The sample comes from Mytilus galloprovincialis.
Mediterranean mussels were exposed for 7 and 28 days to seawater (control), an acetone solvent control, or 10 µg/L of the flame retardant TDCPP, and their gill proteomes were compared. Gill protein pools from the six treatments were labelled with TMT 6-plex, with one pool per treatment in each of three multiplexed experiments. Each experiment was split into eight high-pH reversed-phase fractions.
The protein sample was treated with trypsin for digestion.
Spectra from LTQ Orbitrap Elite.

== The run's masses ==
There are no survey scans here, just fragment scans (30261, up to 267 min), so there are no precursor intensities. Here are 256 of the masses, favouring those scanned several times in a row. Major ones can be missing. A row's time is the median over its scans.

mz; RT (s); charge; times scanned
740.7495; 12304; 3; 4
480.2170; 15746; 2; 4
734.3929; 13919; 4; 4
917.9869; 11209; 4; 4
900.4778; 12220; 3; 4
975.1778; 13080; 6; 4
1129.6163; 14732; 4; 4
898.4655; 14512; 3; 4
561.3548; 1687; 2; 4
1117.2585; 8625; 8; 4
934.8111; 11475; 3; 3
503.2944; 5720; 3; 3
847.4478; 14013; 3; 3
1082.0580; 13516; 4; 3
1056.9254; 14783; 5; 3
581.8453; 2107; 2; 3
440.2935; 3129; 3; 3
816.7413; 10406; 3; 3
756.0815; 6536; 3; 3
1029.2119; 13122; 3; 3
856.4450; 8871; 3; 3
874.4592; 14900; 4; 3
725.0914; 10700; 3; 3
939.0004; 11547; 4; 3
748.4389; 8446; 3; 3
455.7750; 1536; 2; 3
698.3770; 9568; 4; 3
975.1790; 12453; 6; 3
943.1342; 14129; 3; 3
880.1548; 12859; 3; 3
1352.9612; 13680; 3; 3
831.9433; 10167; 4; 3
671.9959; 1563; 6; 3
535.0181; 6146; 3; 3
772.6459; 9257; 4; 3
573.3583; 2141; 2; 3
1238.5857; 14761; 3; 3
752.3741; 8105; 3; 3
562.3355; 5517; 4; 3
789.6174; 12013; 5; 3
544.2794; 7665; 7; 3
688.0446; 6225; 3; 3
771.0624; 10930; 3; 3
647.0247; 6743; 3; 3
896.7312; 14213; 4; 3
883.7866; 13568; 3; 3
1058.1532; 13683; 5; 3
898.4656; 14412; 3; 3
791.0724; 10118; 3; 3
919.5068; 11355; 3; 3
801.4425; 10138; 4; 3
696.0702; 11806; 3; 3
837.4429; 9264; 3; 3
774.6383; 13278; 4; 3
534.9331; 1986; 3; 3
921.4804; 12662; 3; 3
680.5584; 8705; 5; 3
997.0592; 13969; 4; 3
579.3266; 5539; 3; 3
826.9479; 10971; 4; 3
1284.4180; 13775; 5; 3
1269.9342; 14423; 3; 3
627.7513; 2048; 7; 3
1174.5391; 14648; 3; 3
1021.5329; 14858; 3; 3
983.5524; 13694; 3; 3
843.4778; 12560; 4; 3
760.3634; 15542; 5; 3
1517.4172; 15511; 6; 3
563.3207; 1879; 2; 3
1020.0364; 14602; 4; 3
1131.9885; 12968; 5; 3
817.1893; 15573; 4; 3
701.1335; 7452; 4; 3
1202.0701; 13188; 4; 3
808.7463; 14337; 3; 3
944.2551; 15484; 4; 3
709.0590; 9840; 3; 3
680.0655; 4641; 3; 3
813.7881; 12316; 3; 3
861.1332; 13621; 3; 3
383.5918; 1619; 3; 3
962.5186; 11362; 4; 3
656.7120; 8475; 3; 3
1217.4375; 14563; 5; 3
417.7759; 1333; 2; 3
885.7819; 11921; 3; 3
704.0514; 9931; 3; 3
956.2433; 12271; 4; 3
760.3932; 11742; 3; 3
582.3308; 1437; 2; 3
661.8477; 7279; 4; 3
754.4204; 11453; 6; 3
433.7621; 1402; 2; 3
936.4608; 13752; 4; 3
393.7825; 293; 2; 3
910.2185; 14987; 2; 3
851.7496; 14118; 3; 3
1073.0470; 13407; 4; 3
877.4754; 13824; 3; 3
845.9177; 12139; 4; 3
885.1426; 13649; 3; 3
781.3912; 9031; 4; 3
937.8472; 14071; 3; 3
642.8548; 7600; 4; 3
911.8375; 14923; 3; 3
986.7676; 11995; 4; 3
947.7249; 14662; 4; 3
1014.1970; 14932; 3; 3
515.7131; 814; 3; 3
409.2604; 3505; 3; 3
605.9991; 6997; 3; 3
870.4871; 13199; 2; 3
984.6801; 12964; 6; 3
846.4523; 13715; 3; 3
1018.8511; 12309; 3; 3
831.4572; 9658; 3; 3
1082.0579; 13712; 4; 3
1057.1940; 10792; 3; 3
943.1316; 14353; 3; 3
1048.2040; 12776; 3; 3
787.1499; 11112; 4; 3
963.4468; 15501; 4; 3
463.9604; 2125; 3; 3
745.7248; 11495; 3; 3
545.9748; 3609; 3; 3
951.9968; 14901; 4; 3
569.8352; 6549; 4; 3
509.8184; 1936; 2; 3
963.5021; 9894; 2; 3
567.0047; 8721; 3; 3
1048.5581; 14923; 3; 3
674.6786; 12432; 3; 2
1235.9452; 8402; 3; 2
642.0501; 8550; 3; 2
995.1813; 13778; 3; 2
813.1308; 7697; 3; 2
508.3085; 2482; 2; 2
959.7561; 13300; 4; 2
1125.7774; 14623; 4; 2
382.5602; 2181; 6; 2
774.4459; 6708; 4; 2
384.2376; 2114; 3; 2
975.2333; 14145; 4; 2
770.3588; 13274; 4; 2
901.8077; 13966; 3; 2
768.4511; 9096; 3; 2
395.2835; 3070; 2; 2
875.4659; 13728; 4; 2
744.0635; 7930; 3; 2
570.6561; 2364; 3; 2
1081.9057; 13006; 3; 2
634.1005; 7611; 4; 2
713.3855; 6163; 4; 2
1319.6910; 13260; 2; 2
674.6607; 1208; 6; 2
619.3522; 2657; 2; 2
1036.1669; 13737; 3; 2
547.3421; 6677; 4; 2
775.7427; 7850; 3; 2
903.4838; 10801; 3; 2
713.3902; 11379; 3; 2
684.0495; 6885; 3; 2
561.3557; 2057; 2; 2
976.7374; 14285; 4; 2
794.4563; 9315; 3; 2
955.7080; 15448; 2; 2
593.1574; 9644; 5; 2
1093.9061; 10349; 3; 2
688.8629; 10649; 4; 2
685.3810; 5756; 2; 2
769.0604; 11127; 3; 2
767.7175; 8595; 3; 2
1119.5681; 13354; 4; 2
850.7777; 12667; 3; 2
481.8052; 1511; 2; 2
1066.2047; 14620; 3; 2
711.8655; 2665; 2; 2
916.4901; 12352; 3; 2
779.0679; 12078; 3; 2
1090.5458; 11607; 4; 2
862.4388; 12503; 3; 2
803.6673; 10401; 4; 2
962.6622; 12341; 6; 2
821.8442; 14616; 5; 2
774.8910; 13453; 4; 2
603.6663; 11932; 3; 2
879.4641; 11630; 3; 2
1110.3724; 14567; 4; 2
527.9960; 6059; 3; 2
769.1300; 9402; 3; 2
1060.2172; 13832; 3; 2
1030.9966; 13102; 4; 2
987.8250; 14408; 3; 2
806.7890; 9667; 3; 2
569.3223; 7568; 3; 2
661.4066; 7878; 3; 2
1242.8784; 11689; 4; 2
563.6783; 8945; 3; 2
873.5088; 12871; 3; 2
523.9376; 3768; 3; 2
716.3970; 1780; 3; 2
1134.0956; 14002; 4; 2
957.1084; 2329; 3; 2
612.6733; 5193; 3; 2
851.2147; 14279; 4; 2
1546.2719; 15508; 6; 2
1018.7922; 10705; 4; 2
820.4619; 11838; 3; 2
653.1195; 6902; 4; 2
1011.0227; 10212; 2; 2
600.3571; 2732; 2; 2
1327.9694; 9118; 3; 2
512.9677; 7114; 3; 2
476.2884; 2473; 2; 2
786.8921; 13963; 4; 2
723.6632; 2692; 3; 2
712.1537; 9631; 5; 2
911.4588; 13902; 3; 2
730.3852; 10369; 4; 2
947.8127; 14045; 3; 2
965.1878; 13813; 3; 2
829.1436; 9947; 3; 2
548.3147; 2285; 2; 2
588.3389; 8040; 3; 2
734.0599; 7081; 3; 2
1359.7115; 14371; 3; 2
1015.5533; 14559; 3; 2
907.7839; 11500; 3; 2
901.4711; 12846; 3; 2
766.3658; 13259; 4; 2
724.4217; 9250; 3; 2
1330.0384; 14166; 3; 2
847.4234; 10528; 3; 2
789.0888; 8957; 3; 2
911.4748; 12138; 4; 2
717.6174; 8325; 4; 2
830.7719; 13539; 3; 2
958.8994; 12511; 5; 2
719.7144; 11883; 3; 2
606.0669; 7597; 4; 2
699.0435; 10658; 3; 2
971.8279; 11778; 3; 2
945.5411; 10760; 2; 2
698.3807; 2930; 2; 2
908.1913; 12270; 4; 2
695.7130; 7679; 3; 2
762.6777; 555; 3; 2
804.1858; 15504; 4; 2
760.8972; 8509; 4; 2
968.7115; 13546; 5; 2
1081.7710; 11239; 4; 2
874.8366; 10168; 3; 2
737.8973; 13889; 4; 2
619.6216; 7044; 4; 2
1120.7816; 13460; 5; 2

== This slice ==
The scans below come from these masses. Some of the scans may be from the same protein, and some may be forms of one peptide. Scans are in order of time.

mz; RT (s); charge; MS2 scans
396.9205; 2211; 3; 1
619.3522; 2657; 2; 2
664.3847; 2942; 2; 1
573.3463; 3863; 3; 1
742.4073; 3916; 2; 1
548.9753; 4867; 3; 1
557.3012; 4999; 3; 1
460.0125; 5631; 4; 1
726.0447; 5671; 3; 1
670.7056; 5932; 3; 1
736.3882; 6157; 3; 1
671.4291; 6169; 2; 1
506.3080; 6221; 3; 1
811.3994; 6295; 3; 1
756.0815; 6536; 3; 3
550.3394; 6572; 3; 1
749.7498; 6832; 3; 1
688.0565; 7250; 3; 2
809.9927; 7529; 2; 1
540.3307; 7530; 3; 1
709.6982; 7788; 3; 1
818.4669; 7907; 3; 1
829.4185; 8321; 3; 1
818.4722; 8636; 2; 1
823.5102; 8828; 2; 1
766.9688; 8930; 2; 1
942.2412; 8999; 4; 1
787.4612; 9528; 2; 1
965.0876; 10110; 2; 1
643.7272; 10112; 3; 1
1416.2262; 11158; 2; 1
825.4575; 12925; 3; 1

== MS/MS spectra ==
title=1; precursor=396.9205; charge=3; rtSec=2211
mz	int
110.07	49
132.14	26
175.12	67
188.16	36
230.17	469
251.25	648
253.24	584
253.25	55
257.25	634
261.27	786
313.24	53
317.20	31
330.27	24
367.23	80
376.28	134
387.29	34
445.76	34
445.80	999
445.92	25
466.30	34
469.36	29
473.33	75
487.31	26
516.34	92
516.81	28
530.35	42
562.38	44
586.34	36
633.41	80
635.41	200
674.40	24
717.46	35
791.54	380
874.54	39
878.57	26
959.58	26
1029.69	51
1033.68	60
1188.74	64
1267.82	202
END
Call: [TMT6plex]-IEGGAK[TMT6plex]R
ID confidence: 0.65
Also possible: [TMT6plex]-LEGGAK[TMT6plex]R, 0.25
I/L variants: identical fragment masses.
Interpreted peaks (first sequence):
mz,ion
175.12,y1
230.17,whole tag
586.34,b4
717.46,y5
1188.74,parent

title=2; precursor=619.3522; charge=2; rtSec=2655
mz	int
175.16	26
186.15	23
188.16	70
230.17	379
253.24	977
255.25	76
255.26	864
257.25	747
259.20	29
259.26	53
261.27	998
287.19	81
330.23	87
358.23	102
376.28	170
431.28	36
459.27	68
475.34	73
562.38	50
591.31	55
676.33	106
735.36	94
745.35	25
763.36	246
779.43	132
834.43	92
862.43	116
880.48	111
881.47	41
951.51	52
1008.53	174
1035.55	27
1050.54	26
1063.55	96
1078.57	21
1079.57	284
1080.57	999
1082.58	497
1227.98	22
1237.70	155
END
Call: [TMT6plex]-GATC[Carbamidomethyl]GSVK[TMT6plex]
ID confidence: 0.99
Interpreted peaks:
mz,ion
230.17,whole tag
259.20,a1
287.19,b1
330.23,a2
358.23,b2
376.28,y1
431.28,a3
459.27,b3
475.34,y2
562.38,y3
676.33,b5
735.36,a6
745.35,b6-H2O
763.36,b6
779.43,y5
834.43,a7
862.43,b7
880.48,y6
951.51,y7
1237.70,parent

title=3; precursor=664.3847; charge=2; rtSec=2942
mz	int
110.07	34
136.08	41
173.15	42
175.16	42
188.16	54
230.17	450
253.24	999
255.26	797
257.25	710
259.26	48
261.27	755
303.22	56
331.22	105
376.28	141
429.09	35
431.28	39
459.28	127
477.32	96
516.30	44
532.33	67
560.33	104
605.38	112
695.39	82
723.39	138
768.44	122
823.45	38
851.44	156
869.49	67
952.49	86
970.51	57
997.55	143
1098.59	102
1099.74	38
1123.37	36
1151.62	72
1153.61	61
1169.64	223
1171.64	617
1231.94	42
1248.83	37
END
Call: [TMT6plex]-TQTYQTK[TMT6plex]
ID confidence: 0.99
Interpreted peaks:
mz,ion
136.08,imm Y
230.17,whole tag
303.22,a1
331.22,b1
376.28,y1
431.28,a2
459.28,b2
477.32,y2
532.33,a3
560.33,b3
605.38,y3
695.39,a4
723.39,b4
768.44,y4
823.45,a5
851.44,b5
869.49,y5
952.49,b6
997.55,y6

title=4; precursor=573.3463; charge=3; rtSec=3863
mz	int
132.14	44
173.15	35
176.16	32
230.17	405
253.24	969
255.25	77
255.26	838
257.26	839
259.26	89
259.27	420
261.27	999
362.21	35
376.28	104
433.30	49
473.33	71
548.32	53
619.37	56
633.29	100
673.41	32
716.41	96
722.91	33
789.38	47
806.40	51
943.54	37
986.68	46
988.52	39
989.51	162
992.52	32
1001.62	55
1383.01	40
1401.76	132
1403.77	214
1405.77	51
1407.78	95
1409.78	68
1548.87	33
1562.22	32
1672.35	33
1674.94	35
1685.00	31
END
Call: [TMT6plex]-C[Carbamidomethyl]NEVGK[TMT6plex]PVK[TMT6plex]
ID confidence: 0.90
Interpreted peaks:
mz,ion
230.17,whole tag
362.21,a1
376.28,y1
633.29,b3
789.38,b5
986.68,y5
Likely co-fragmented peptide: [TMT6plex]-K[TMT6plex]ADVGAPADGK[TMT6plex] (3+), giving y2 433.30, y3 548.32, y4 619.37, y5 716.41, y8 943.54

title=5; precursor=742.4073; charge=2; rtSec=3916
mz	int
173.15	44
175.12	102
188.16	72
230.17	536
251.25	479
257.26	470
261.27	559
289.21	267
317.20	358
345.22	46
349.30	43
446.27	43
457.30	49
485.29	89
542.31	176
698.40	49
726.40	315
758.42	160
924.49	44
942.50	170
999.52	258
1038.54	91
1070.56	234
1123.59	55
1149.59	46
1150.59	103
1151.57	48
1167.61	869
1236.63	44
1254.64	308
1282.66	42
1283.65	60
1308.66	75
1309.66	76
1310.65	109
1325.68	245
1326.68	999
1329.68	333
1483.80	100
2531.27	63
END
Call: [TMT6plex]-SPAGPSPTNTIGR
ID confidence: 0.99
Interpreted peaks:
mz,ion
175.12,y1
230.17,whole tag
289.21,a1
317.20,b1
345.22,y3
446.27,y4
457.30,a3
485.29,b3
542.31,b4
698.40,a6
726.40,b6
758.42,y7
924.49,b8
942.50,y9
999.52,y10
1038.54,b9
1070.56,y11
1149.59,y12-H2O
1150.59,y12-NH3
1167.61,y12
1483.80,parent

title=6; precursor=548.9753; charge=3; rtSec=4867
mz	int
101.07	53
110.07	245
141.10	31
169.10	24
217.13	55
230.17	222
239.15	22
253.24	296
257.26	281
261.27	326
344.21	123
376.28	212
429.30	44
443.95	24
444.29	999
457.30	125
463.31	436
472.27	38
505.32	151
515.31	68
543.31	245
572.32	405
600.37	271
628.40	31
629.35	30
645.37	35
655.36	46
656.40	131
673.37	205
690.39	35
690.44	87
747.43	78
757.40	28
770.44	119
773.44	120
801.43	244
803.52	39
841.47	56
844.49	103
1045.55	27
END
Call: [TMT6plex]-NIDTQPFHSK[TMT6plex]
ID confidence: 0.99
Interpreted peaks:
mz,ion
101.07,imm Q
110.07,imm H
230.17,whole tag
344.21,b1
376.28,y1
429.30,a2
457.30,b2
463.31,y2
572.32,b3
600.37,y3
645.37,a4
655.36,b4-H2O
673.37,b4
747.43,y4
773.44,a5
801.43,b5
844.49,y5
1045.55,b7

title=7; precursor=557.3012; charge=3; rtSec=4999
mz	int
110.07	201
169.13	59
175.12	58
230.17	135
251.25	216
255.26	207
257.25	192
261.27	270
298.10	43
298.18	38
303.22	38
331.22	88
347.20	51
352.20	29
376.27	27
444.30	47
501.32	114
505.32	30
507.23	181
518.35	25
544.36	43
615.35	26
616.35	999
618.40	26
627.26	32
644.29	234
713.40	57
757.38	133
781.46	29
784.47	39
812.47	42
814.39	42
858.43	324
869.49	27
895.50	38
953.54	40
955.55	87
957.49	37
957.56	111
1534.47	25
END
Call: [TMT6plex]-TLGDPVTLHC[Carbamidomethyl]ATR
ID confidence: 0.99
Interpreted peaks:
mz,ion
110.07,imm H
175.12,y1
230.17,whole tag
298.10,int(HC[Carbamidomethyl])
298.18,int(PVT)
303.22,a1
331.22,b1
347.20,y3
352.20,int(TLH)
444.30,b2
501.32,b3
507.23,y4
616.35,b4
627.26,y5-NH3
644.29,y5
713.40,b5
757.38,y6
784.47,a6
812.47,b6
858.43,y7
895.50,b7-H2O
957.49,y8

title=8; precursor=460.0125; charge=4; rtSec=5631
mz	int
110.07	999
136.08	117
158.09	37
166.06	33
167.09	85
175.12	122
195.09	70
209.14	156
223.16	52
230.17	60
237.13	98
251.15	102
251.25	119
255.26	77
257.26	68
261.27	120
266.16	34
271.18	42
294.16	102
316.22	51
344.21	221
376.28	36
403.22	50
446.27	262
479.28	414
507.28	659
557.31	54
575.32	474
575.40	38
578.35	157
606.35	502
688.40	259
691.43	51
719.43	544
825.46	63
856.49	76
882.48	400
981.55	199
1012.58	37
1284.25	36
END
Call: [TMT6plex]-GGYVLHVGHIEGTLR
ID confidence: 0.99
Interpreted peaks:
mz,ion
110.07,imm H
136.08,imm Y
158.09,y1-NH3
167.09,int(GH-CO)
175.12,y1
195.09,int(GH)
209.14,int(HV-CO)
223.16,int(LH-CO)
230.17,whole tag
237.13,int(HV)
251.15,int(LH)
271.18,y2-NH3
294.16,int(HVG)
316.22,a2
344.21,b2
446.27,y4
479.28,a3
507.28,b3
557.31,y5-H2O
575.32,y5
578.35,a4
606.35,b4
688.40,y6
691.43,a5
719.43,b5
825.46,y7
856.49,b6
882.48,y8
981.55,y9
1012.58,b8

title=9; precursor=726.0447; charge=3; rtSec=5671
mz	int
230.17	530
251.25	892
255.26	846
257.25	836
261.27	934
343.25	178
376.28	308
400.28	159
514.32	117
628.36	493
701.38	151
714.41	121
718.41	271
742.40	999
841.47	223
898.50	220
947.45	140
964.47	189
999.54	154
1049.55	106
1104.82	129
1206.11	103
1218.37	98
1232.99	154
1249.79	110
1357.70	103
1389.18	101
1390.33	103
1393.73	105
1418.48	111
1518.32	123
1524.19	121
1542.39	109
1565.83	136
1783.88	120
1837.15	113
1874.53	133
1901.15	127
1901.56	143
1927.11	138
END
Call: [TMT6plex]-IGNNNVGTNVDMNNNK[TMT6plex]
ID confidence: 0.99
Interpreted peaks:
mz,ion
230.17,whole tag
343.25,b1
376.28,y1
400.28,b2
514.32,b3
628.36,b4
701.38,y4-NH3
714.41,a5
718.41,y4
742.40,b5
841.47,b6
898.50,b7
947.45,y6-NH3
964.47,y6
999.54,b8

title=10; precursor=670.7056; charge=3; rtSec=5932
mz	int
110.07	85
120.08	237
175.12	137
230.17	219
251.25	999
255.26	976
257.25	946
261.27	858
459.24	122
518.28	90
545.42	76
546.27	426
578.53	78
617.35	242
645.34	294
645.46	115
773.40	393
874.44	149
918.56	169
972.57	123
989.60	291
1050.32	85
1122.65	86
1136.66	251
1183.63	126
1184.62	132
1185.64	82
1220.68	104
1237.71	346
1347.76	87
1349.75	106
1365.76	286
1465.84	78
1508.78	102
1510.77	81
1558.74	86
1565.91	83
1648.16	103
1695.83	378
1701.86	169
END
Call: [TMT6plex]-DNSVQTFATGDK[TMT6plex]LR
ID confidence: 0.99
Interpreted peaks:
mz,ion
120.08,imm F
175.12,y1
230.17,whole tag
459.24,b2
518.28,a3
546.27,b3
617.35,a4
645.34,b4
645.46,y3
773.40,b5
874.44,b6
918.56,y6
972.57,y7-NH3
989.60,y7
1136.66,y8
1220.68,y9-NH3
1237.71,y9
1347.76,y10-H2O
1365.76,y10

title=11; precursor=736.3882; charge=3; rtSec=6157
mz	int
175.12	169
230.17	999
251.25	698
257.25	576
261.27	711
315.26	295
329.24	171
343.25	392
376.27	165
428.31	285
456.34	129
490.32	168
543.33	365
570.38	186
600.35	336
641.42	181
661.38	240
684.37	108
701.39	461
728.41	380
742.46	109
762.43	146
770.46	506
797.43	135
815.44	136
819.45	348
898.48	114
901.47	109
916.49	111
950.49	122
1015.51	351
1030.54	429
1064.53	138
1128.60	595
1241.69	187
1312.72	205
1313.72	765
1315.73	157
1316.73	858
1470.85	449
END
Call: [TMT6plex]-VVN[Deamidated]GQSTNINMGTGNNK[TMT6plex]
ID confidence: 0.99
Interpreted peaks:
mz,ion
230.17,whole tag
329.24,b1
376.27,y1
428.31,b2
490.32,y2
543.33,b3
600.35,b4
661.38,y4
728.41,b5
762.43,y5
797.43,b6-H2O
815.44,b6
819.45,y6
898.48,b7-H2O
916.49,b7
950.49,y7
1030.54,b8
1064.53,y8

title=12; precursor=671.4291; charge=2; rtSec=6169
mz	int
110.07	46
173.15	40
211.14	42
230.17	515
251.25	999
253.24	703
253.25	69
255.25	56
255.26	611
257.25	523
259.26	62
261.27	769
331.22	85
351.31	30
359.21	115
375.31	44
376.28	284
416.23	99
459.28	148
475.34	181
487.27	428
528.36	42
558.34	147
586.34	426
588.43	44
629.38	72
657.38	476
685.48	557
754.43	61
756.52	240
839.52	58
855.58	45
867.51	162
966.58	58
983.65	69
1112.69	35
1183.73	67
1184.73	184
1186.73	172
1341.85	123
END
Call: [TMT6plex]-EGAVAPLVK[TMT6plex]
ID confidence: 0.99
Interpreted peaks:
mz,ion
230.17,whole tag
331.22,a1
359.21,b1
376.28,y1
416.23,b2
459.28,a3
475.34,y2
487.27,b3
558.34,a4
586.34,b4
588.43,y3
629.38,a5
657.38,b5
685.48,y4
754.43,b6
756.52,y5
839.52,a7
855.58,y6
867.51,b7
966.58,b8
983.65,y8
1341.85,parent

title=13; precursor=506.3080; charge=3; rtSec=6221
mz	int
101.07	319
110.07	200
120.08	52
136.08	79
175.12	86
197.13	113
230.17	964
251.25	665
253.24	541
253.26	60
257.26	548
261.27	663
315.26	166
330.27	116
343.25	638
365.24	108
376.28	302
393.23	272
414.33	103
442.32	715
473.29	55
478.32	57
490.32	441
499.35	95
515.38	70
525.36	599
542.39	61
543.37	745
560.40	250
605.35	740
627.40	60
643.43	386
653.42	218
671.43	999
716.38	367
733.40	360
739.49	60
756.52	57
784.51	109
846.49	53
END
Call: [TMT6plex]-LVTQIQDNK[TMT6plex]
ID confidence: 0.99
Interpreted peaks:
mz,ion
101.07,imm Q
230.17,whole tag
315.26,a1
343.25,b1
376.28,y1
414.33,a2
442.32,b2
473.29,y2-NH3
490.32,y2
515.38,a3
525.36,b3-H2O
543.37,b3
605.35,y3
643.43,a4
653.42,b4-H2O
671.43,b4
716.38,y4-NH3
733.40,y4
756.52,a5
784.51,b5
846.49,y5

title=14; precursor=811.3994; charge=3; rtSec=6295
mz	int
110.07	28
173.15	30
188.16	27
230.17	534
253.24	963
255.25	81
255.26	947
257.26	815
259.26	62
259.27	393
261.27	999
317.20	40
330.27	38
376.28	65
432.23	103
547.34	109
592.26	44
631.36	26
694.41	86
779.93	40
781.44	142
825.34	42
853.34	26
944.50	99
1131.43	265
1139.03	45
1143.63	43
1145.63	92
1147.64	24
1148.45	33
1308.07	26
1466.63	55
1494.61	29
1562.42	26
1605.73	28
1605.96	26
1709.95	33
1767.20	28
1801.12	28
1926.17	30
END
Call: [TMT6plex]-SDC[Carbamidomethyl]TC[Carbamidomethyl]YDK[TMT6plex]YSFGNK[TMT6plex]
ID confidence: 0.90
Interpreted peaks:
mz,ion
230.17,whole tag
317.20,b1
376.28,y1
432.23,b2
547.34,y3
592.26,b3
694.41,y4
781.44,y5
825.34,a5
853.34,b5
944.50,y6
1131.43,b7

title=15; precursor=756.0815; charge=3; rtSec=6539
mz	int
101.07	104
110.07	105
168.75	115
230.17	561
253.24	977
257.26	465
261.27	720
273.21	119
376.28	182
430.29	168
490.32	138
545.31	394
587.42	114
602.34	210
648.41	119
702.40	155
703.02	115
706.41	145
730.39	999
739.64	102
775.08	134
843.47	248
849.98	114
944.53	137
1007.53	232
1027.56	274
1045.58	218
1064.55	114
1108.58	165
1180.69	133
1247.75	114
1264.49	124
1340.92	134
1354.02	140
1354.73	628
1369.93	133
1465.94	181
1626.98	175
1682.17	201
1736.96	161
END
Call: [TMT6plex]-TVN[Deamidated]GQITTITSNTNTNK[TMT6plex]
ID confidence: 0.99
Interpreted peaks:
mz,ion
101.07,imm Q
230.17,whole tag
376.28,y1
430.29,b2
490.32,y2
545.31,b3
602.34,b4
702.40,a5
730.39,b5
843.47,b6
944.53,b7
1007.53,y7
1027.56,b8-H2O
1045.58,b8
1108.58,y8

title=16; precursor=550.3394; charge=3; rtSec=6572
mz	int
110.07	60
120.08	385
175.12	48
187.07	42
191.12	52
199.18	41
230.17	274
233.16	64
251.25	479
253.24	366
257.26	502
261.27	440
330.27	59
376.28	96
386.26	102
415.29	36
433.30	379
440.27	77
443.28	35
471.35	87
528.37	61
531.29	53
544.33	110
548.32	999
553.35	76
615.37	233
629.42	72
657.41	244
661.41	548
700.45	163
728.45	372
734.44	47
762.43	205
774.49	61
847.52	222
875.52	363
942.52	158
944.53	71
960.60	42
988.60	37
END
Call: [TMT6plex]-C[Carbamidomethyl]K[TMT6plex]QIIGDK[TMT6plex]
ID confidence: 0.45
Also possible: [TMT6plex]-C[Carbamidomethyl]K[TMT6plex]QIIDGK[TMT6plex], 0.10
The order of two neighbouring residues is in doubt.
Interpreted peaks (first sequence):
mz,ion
230.17,whole tag
376.28,y1
531.29,y3-NH3
544.33,parent-H2O+++
548.32,y3
661.41,y4
774.49,y5
847.52,a3
875.52,b3
960.60,a4
988.60,b4

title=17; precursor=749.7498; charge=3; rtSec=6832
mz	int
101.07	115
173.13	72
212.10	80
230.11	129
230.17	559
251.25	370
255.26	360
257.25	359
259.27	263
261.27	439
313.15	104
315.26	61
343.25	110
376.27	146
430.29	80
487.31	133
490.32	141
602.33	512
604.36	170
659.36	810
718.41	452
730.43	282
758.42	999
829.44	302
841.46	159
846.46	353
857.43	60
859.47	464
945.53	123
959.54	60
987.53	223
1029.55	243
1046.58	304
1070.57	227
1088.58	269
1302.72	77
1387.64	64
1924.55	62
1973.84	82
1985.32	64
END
Call: [TMT6plex]-ISGN[Deamidated]GVTQTITVQNNNK[TMT6plex]
ID confidence: 0.99
Interpreted peaks:
mz,ion
101.07,imm Q
212.10,int(TQ-H2O)
230.11,int(TQ)
230.17,whole tag
315.26,a1
343.25,b1
376.27,y1
430.29,b2
487.31,b3
490.32,y2
602.33,b4
604.36,y3
659.36,b5
718.41,y4
730.43,a6
758.42,b6
829.44,y5-NH3
841.46,b7-H2O
846.46,y5
859.47,b7
945.53,y6
959.54,a8
987.53,b8
1029.55,y7-NH3
1046.58,y7
1070.57,b9-H2O
1088.58,b9
1302.72,b11

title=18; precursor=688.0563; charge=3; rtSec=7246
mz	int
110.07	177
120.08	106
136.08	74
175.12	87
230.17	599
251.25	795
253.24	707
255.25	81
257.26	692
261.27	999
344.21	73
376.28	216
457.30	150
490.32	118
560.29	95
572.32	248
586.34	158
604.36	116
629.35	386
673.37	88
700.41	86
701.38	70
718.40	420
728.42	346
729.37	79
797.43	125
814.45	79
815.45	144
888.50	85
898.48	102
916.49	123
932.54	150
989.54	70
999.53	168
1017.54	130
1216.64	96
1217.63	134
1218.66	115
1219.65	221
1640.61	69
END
Call: [TMT6plex]-NIN[Deamidated]GVSTTITINNNK[TMT6plex]
ID confidence: 0.99
Interpreted peaks:
mz,ion
230.17,whole tag
344.21,b1
376.28,y1
457.30,b2
490.32,y2
572.32,b3
604.36,y3
629.35,b4
700.41,a5
701.38,y4-NH3
718.40,y4
728.42,b5
797.43,b6-H2O
814.45,y5-NH3
815.45,b6
888.50,a7
898.48,b7-H2O
916.49,b7
932.54,y6
989.54,a8
999.53,b8-H2O
1017.54,b8

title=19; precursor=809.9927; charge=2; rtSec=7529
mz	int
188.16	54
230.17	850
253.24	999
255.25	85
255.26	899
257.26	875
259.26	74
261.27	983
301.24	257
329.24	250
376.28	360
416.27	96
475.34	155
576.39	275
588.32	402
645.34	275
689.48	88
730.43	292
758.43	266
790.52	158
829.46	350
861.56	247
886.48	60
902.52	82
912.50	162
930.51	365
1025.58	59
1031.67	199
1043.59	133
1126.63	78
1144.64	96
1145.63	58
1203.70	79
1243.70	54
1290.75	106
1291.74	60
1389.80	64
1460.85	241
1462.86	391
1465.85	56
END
Call: [TMT6plex]-VSGDGIATITVK[TMT6plex]
ID confidence: 0.99
Interpreted peaks:
mz,ion
230.17,whole tag
301.24,a1
329.24,b1
376.28,y1
416.27,b2
475.34,y2
576.39,y3
588.32,b4
645.34,b5
689.48,y4
730.43,a6
758.43,b6
790.52,y5
829.46,b7
861.56,y6
902.52,a8
912.50,b8-H2O
930.51,b8
1025.58,b9-H2O
1031.67,y8
1043.59,b9
1126.63,b10-H2O
1144.64,b10
1243.70,b11
1290.75,y11

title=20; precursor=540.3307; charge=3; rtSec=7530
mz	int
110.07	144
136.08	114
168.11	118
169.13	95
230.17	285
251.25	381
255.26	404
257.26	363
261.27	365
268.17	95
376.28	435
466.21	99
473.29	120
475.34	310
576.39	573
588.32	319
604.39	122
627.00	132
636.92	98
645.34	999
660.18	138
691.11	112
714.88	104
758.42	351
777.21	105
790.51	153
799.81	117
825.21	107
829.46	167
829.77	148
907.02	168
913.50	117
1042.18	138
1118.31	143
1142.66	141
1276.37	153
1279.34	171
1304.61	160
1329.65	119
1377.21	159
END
Same neutral mass as scan 19, in a different charge state and at about the same time. Shared peaks include scan 19's b4, b5, b6, b7, y1, y2 and y3.
Call: [TMT6plex]-VSGDGIATITVK[TMT6plex]
ID confidence: 0.99
Interpreted peaks:
mz,ion
230.17,whole tag
376.28,y1
473.29,b3
475.34,y2
576.39,y3
588.32,b4
645.34,b5
758.42,b6
829.46,b7

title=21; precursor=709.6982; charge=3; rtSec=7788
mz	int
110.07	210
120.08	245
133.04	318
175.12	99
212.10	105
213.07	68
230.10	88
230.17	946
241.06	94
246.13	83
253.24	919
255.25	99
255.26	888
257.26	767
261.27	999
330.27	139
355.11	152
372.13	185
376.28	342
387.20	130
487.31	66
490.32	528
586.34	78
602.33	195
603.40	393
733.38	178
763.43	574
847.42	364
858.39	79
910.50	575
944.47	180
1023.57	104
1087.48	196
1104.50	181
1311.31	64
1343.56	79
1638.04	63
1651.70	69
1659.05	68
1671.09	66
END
Call: C[Carbamidomethyl]PNMK[TMT6plex]EDIFC[Carbamidomethyl]LNK[TMT6plex]
ID confidence: 0.99
Interpreted peaks:
mz,ion
120.08,imm F
133.04,a1
230.10,a2
230.17,whole tag
355.11,b3-NH3
372.13,b3
376.28,y1
490.32,y2
602.33,int(K[TMT6plex]ED)
603.40,y3
733.38,int(MK[TMT6plex]ED)
763.43,y4
910.50,y5
944.47,int(PNMK[TMT6plex]ED)
1087.48,b7-NH3
1104.50,b7

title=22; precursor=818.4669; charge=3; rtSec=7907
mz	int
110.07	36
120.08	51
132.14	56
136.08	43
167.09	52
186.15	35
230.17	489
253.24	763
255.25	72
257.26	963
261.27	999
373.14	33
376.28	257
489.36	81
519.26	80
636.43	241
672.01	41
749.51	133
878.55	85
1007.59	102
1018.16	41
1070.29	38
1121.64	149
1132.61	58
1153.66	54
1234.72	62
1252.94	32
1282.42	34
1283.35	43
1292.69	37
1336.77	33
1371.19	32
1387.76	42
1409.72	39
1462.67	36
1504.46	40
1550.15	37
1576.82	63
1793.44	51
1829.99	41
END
Call: [TMT6plex]-SSDK[TMT6plex]NQTLNEELFLK[TMT6plex]
ID confidence: 0.99
Interpreted peaks:
mz,ion
120.08,imm F
230.17,whole tag
373.14,int(NEE)
376.28,y1
489.36,y2
519.26,b3
636.43,y3
749.51,y4
878.55,y5
1007.59,y6
1121.64,y7
1234.72,y8

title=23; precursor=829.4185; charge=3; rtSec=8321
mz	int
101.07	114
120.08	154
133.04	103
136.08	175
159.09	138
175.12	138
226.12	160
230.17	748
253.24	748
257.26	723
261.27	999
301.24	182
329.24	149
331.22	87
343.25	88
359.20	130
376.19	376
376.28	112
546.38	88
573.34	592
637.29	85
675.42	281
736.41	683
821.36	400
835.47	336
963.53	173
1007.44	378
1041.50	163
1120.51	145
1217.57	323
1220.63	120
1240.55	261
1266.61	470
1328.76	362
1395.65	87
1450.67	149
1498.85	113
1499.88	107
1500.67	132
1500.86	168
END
Call: [TMT6plex]-TIEYVQQEPQYLQYDSPR
ID confidence: 0.99
Interpreted peaks:
mz,ion
101.07,imm Q
136.08,imm Y
175.12,y1
230.17,whole tag
331.22,b1
359.20,y3
573.34,b3
637.29,y5
736.41,b4
835.47,b5
963.53,b6
1041.50,y8
1220.63,b8
1266.61,y10
1395.65,y11

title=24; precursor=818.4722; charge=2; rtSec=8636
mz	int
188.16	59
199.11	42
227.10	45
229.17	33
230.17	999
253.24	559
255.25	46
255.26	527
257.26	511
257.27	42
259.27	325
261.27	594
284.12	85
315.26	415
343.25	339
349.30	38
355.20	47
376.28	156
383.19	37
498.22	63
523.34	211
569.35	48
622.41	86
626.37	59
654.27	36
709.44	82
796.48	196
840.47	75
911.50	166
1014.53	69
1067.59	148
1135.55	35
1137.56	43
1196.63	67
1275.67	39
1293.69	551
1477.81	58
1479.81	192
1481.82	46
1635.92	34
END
Call: [TMT6plex]-LPEGVDSSVFK[TMT6plex]
ID confidence: 0.99
Interpreted peaks:
mz,ion
230.17,whole tag
284.12,int(PEG)
315.26,a1
343.25,b1
376.28,y1
383.19,int(PEGV)
498.22,int(PEGVD)
523.34,y2
569.35,b3
622.41,y3
626.37,b4
709.44,y4
796.48,y5
840.47,b6
911.50,y6
1014.53,b8
1067.59,y8
1196.63,y9
1275.67,y10-H2O
1293.69,y10

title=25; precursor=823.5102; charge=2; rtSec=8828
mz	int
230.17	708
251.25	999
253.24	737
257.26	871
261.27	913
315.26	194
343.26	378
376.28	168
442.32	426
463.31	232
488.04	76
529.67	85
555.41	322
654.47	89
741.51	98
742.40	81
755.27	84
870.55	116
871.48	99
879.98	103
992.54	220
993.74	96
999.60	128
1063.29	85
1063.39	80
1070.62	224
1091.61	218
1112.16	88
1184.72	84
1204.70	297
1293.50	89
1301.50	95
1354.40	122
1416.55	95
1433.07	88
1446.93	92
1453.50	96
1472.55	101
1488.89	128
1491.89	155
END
Call: [TMT6plex]-LVIVSEEAISK[TMT6plex]
ID confidence: 0.99
Interpreted peaks:
mz,ion
230.17,whole tag
315.26,a1
343.26,b1
376.28,y1
442.32,b2
463.31,y2
555.41,b3
654.47,b4
741.51,b5
870.55,b6
992.54,y7
999.60,b7
1070.62,b8
1091.61,y8
1204.70,y9

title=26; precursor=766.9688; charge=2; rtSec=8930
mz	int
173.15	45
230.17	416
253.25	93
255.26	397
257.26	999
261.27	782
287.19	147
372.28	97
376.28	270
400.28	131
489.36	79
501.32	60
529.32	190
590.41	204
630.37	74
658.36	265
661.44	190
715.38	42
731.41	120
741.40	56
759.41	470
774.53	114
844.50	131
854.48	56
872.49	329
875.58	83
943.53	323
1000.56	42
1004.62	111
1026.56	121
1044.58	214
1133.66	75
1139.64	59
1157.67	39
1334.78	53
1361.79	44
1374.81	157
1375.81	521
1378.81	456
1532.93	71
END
Call: [TMT6plex]-GIELDISSIK[TMT6plex]
ID confidence: 0.65
Interpreted peaks:
mz,ion
230.17,whole tag
287.19,b1
372.28,a2
376.28,y1
400.28,b2
489.36,y2
501.32,a3
529.32,b3
1004.62,y7
1026.56,b8-H2O
1044.58,b8
1133.66,y8
1139.64,b9-H2O
1157.67,b9
1532.93,parent

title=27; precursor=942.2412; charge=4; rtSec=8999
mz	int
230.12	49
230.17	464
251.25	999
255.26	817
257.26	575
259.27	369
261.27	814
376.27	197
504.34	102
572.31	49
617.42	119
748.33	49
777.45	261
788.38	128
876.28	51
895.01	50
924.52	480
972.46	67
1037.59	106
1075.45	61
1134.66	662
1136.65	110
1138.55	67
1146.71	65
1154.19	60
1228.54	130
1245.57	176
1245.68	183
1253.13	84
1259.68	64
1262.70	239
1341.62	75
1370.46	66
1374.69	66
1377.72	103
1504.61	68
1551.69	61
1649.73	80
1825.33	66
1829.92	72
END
Call: [TMT6plex]-GPGMTDRGEDLVSEETAGK[TMT6plex]DQPLFC[Carbamidomethyl]LQK[TMT6plex]
ID confidence: 0.90
Interpreted peaks:
mz,ion
230.17,whole tag
376.27,y1
504.34,y2
572.31,b4
617.42,y3
777.45,y4
788.38,b6
924.52,y5
1037.59,y6
1134.66,y7
1228.54,b10-NH3
1245.57,b10
1245.68,y8-NH3
1262.70,y8
1341.62,b11-NH3
1374.69,y20-NH3++
1377.72,y9

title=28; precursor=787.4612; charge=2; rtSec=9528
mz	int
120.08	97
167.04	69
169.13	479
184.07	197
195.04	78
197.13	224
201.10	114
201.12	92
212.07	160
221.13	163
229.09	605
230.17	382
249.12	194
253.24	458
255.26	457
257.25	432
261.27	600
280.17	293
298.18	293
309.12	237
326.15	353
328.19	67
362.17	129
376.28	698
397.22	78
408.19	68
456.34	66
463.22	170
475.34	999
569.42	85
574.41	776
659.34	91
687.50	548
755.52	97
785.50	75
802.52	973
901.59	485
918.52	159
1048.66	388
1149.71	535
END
Call: NNPVTFVDIVVK[TMT6plex]
ID confidence: 0.99
Interpreted peaks:
mz,ion
120.08,imm F
169.13,int(PV-CO)
197.13,int(PV)
201.10,a2
201.12,int(VT)
212.07,b2-NH3
221.13,int(TF-CO)
229.09,b2
230.17,whole tag
249.12,int(TF)
280.17,int(PVT-H2O)
298.18,int(PVT)
309.12,b3-NH3
326.15,b3
328.19,int(VDI)
362.17,int(FVD)
376.28,y1
408.19,b4-NH3
463.22,int(TFVD)
475.34,y2
574.41,y3
659.34,int(PVTFVD)
687.50,y4
785.50,y5-NH3
802.52,y5
901.59,y6
1048.66,y7
1149.71,y8

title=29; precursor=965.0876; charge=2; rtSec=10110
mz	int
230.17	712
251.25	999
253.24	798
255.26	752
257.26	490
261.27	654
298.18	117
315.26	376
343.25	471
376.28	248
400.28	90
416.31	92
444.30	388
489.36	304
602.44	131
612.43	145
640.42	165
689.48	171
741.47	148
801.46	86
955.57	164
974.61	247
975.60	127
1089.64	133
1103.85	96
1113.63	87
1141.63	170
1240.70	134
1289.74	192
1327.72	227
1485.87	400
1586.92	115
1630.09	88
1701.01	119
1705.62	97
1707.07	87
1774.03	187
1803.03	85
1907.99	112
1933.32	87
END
Call: [TMT6plex]-LTPVTVDGEVSILK[TMT6plex]
ID confidence: 0.99
Interpreted peaks:
mz,ion
230.17,whole tag
298.18,int(TPV)
315.26,a1
343.25,b1
376.28,y1
416.31,a2
444.30,b2
489.36,y2
602.44,y3
612.43,a4
640.42,b4
689.48,y4
741.47,b5
955.57,b7
974.61,y7
1089.64,y8
1113.63,a9
1141.63,b9
1240.70,b10
1485.87,y12
1586.92,y13

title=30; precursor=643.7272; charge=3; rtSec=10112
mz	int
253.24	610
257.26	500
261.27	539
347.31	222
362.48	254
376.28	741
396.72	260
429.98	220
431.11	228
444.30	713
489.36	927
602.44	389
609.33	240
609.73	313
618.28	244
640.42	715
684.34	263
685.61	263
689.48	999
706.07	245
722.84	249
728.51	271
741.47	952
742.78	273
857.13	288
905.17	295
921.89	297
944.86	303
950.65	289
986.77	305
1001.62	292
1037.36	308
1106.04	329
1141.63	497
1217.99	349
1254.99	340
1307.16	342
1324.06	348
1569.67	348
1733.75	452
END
Same neutral mass as scan 29, in a different charge state and at about the same time. Recurring here: that scan's b2, b4, b5, b9, y1, y2, y3 and y4.
Call: [TMT6plex]-LTPVTVDGEVSILK[TMT6plex]
ID confidence: 0.99
Interpreted peaks:
mz,ion
376.28,y1
444.30,b2
489.36,y2
602.44,y3
640.42,b4
689.48,y4
741.47,b5
1141.63,b9

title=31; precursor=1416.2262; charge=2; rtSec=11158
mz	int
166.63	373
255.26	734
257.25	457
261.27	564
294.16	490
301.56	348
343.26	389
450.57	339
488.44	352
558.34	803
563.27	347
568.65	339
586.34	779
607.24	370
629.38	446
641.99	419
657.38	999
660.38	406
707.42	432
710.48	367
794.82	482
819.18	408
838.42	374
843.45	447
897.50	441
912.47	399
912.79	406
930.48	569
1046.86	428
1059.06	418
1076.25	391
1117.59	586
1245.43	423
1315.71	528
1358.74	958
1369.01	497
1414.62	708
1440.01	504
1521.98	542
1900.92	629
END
Call: [TMT6plex]-LGGEAWSPTETDLQPSVTISFPNR
ID confidence: 0.90
Interpreted peaks:
mz,ion
343.26,b1
558.34,a4
586.34,b4
629.38,a5
657.38,b5
843.45,b6
912.47,b7-H2O
930.48,b7
1117.59,y10
1358.74,y12

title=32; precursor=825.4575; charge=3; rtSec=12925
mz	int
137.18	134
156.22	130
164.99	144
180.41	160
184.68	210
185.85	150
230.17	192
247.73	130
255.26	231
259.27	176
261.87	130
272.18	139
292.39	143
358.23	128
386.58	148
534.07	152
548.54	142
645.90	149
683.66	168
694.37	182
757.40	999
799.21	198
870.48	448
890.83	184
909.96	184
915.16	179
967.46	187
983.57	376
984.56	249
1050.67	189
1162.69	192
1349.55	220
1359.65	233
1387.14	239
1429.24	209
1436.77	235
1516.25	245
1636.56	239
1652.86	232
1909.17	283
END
Call: [TMT6plex]-TPGSANILLDDIEVLSC[Carbamidomethyl]AK[TMT6plex]
ID confidence: 0.60
Interpreted peaks:
mz,ion
230.17,whole tag
694.37,y4
757.40,b6
870.48,b7
983.57,b8

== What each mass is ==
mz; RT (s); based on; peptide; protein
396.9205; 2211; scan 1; [TMT6plex]-IEGGAK[TMT6plex]R (I or L uncertain); 26S proteasome regulatory subunit N5 (A0A8B6H6R5)
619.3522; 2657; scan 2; [TMT6plex]-GATC[Carbamidomethyl]GSVK[TMT6plex]; SCO-spondin (A0A8B6DPQ0)
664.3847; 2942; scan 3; [TMT6plex]-TQTYQTK[TMT6plex]; SCO-spondin (A0A8B6DPQ0)
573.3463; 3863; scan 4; [TMT6plex]-C[Carbamidomethyl]NEVGK[TMT6plex]PVK[TMT6plex]; SCO-spondin (A0A8B6DPQ0)
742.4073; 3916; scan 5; [TMT6plex]-SPAGPSPTNTIGR; Kindlin 2 (A0A8B6HSW4)
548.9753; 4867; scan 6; [TMT6plex]-NIDTQPFHSK[TMT6plex]; SCO-spondin (A0A8B6DPQ0)
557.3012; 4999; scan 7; [TMT6plex]-TLGDPVTLHC[Carbamidomethyl]ATR; Hemicentin (A0A8B6HCL2)
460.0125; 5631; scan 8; [TMT6plex]-GGYVLHVGHIEGTLR; Alanine--tRNA ligase (A0A8B6C9A5)
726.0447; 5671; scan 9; [TMT6plex]-IGNNNVGTNVDMNNNK[TMT6plex]; Hemicentin (A0A8B6HCL2)
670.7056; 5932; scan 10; [TMT6plex]-DNSVQTFATGDK[TMT6plex]LR; Hemicentin (A0A8B6HCL2)
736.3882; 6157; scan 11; [TMT6plex]-VVN[Deamidated]GQSTNINMGTGNNK[TMT6plex]; Hemicentin (A0A8B6HCL2)
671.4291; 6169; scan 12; [TMT6plex]-EGAVAPLVK[TMT6plex]; U-box domain-containing protein (A0A8B6HT28)
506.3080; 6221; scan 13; [TMT6plex]-LVTQIQDNK[TMT6plex]; Mitochondrial import receptor subunit TOM40 (A0A8B6EVJ7)
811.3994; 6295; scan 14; [TMT6plex]-SDC[Carbamidomethyl]TC[Carbamidomethyl]YDK[TMT6plex]YSFGNK[TMT6plex]; SCO-spondin (A0A8B6DPQ0)
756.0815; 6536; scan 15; [TMT6plex]-TVN[Deamidated]GQITTITSNTNTNK[TMT6plex]; Hemicentin (A0A8B6HCL2)
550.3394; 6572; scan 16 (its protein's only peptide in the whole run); [TMT6plex]-C[Carbamidomethyl]K[TMT6plex]QIIGDK[TMT6plex] (only a guess); A disintegrin and metalloproteinase with thrombospondin motifs 18 (A0A8B6G9L8), if the peptide is right (rests on one peptide)
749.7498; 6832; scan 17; [TMT6plex]-ISGN[Deamidated]GVTQTITVQNNNK[TMT6plex]; Hemicentin (A0A8B6HCL2)
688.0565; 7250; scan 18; [TMT6plex]-NIN[Deamidated]GVSTTITINNNK[TMT6plex]; Hemicentin (A0A8B6HCL2)
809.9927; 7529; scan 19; [TMT6plex]-VSGDGIATITVK[TMT6plex]; SCO-spondin (A0A8B6DPQ0)
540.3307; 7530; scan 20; [TMT6plex]-VSGDGIATITVK[TMT6plex]; SCO-spondin (A0A8B6DPQ0)
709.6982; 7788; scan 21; C[Carbamidomethyl]PNMK[TMT6plex]EDIFC[Carbamidomethyl]LNK[TMT6plex]; SCO-spondin (A0A8B6DPQ0)
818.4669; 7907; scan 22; [TMT6plex]-SSDK[TMT6plex]NQTLNEELFLK[TMT6plex]; Kindlin 2 (A0A8B6HSW4)
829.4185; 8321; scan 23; [TMT6plex]-TIEYVQQEPQYLQYDSPR; Hemicentin (A0A8B6HCL2)
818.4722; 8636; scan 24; [TMT6plex]-LPEGVDSSVFK[TMT6plex]; SCO-spondin (A0A8B6DPQ0)
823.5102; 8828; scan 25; [TMT6plex]-LVIVSEEAISK[TMT6plex]; Alanine--tRNA ligase (A0A8B6C9A5)
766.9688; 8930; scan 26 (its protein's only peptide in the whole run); [TMT6plex]-GIELDISSIK[TMT6plex] (uncertain); Uncharacterized protein (A0A8B6FDR0), if the peptide is right (rests on one peptide)
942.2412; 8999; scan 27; [TMT6plex]-GPGMTDRGEDLVSEETAGK[TMT6plex]DQPLFC[Carbamidomethyl]LQK[TMT6plex]; U-box domain-containing protein (A0A8B6HT28)
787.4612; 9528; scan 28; NNPVTFVDIVVK[TMT6plex]; SCO-spondin (A0A8B6DPQ0)
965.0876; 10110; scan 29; [TMT6plex]-LTPVTVDGEVSILK[TMT6plex]; U-box domain-containing protein (A0A8B6HT28)
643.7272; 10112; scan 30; [TMT6plex]-LTPVTVDGEVSILK[TMT6plex]; U-box domain-containing protein (A0A8B6HT28)
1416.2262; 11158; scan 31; [TMT6plex]-LGGEAWSPTETDLQPSVTISFPNR; SCO-spondin (A0A8B6DPQ0)
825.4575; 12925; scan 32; [TMT6plex]-TPGSANILLDDIEVLSC[Carbamidomethyl]AK[TMT6plex] (uncertain); SCO-spondin (A0A8B6DPQ0), if the peptide is right

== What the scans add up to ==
- Scans 2, 3, 4, 6, 14, 19, 20, 21, 24, 28 and 31: 10 peptides of SCO-spondin (MGAL_10B040589, A0A8B6DPQ0). These scans cover residues 168-175, 649-661, 695-704, 946-959, 1344-1352, 2171-2182, 2394-2404, 2644-2667, 3695-3706 and 3729-3735 of its 4032 residues. Scan 32 may belong here too.
- Scans 5 and 22: 2 peptides of Kindlin 2 (MGAL_10B024058, A0A8B6HSW4). These scans cover residues 58-70 and 553-567 of its 573 residues.
- Scans 7, 9, 10, 11, 15, 17, 18 and 23: 8 peptides of Hemicentin (MGAL_10B039176, A0A8B6HCL2). These scans cover residues 238-254, 2478-2494, 2580-2595, 2681-2695, 3486-3502, 3788-3801, 4034-4046 and 4191-4208 of its 4279 residues.
- Scans 8 and 25: 2 peptides of Alanine--tRNA ligase (MGAL_10B044432, A0A8B6C9A5). These scans cover residues 566-580 and 733-743 of its 964 residues.
- Scans 12, 27, 29 and 30: 3 peptides of U-box domain-containing protein (MGAL_10B000890, A0A8B6HT28). These scans cover residues 71-98, 222-235 and 983-991 of its 1065 residues.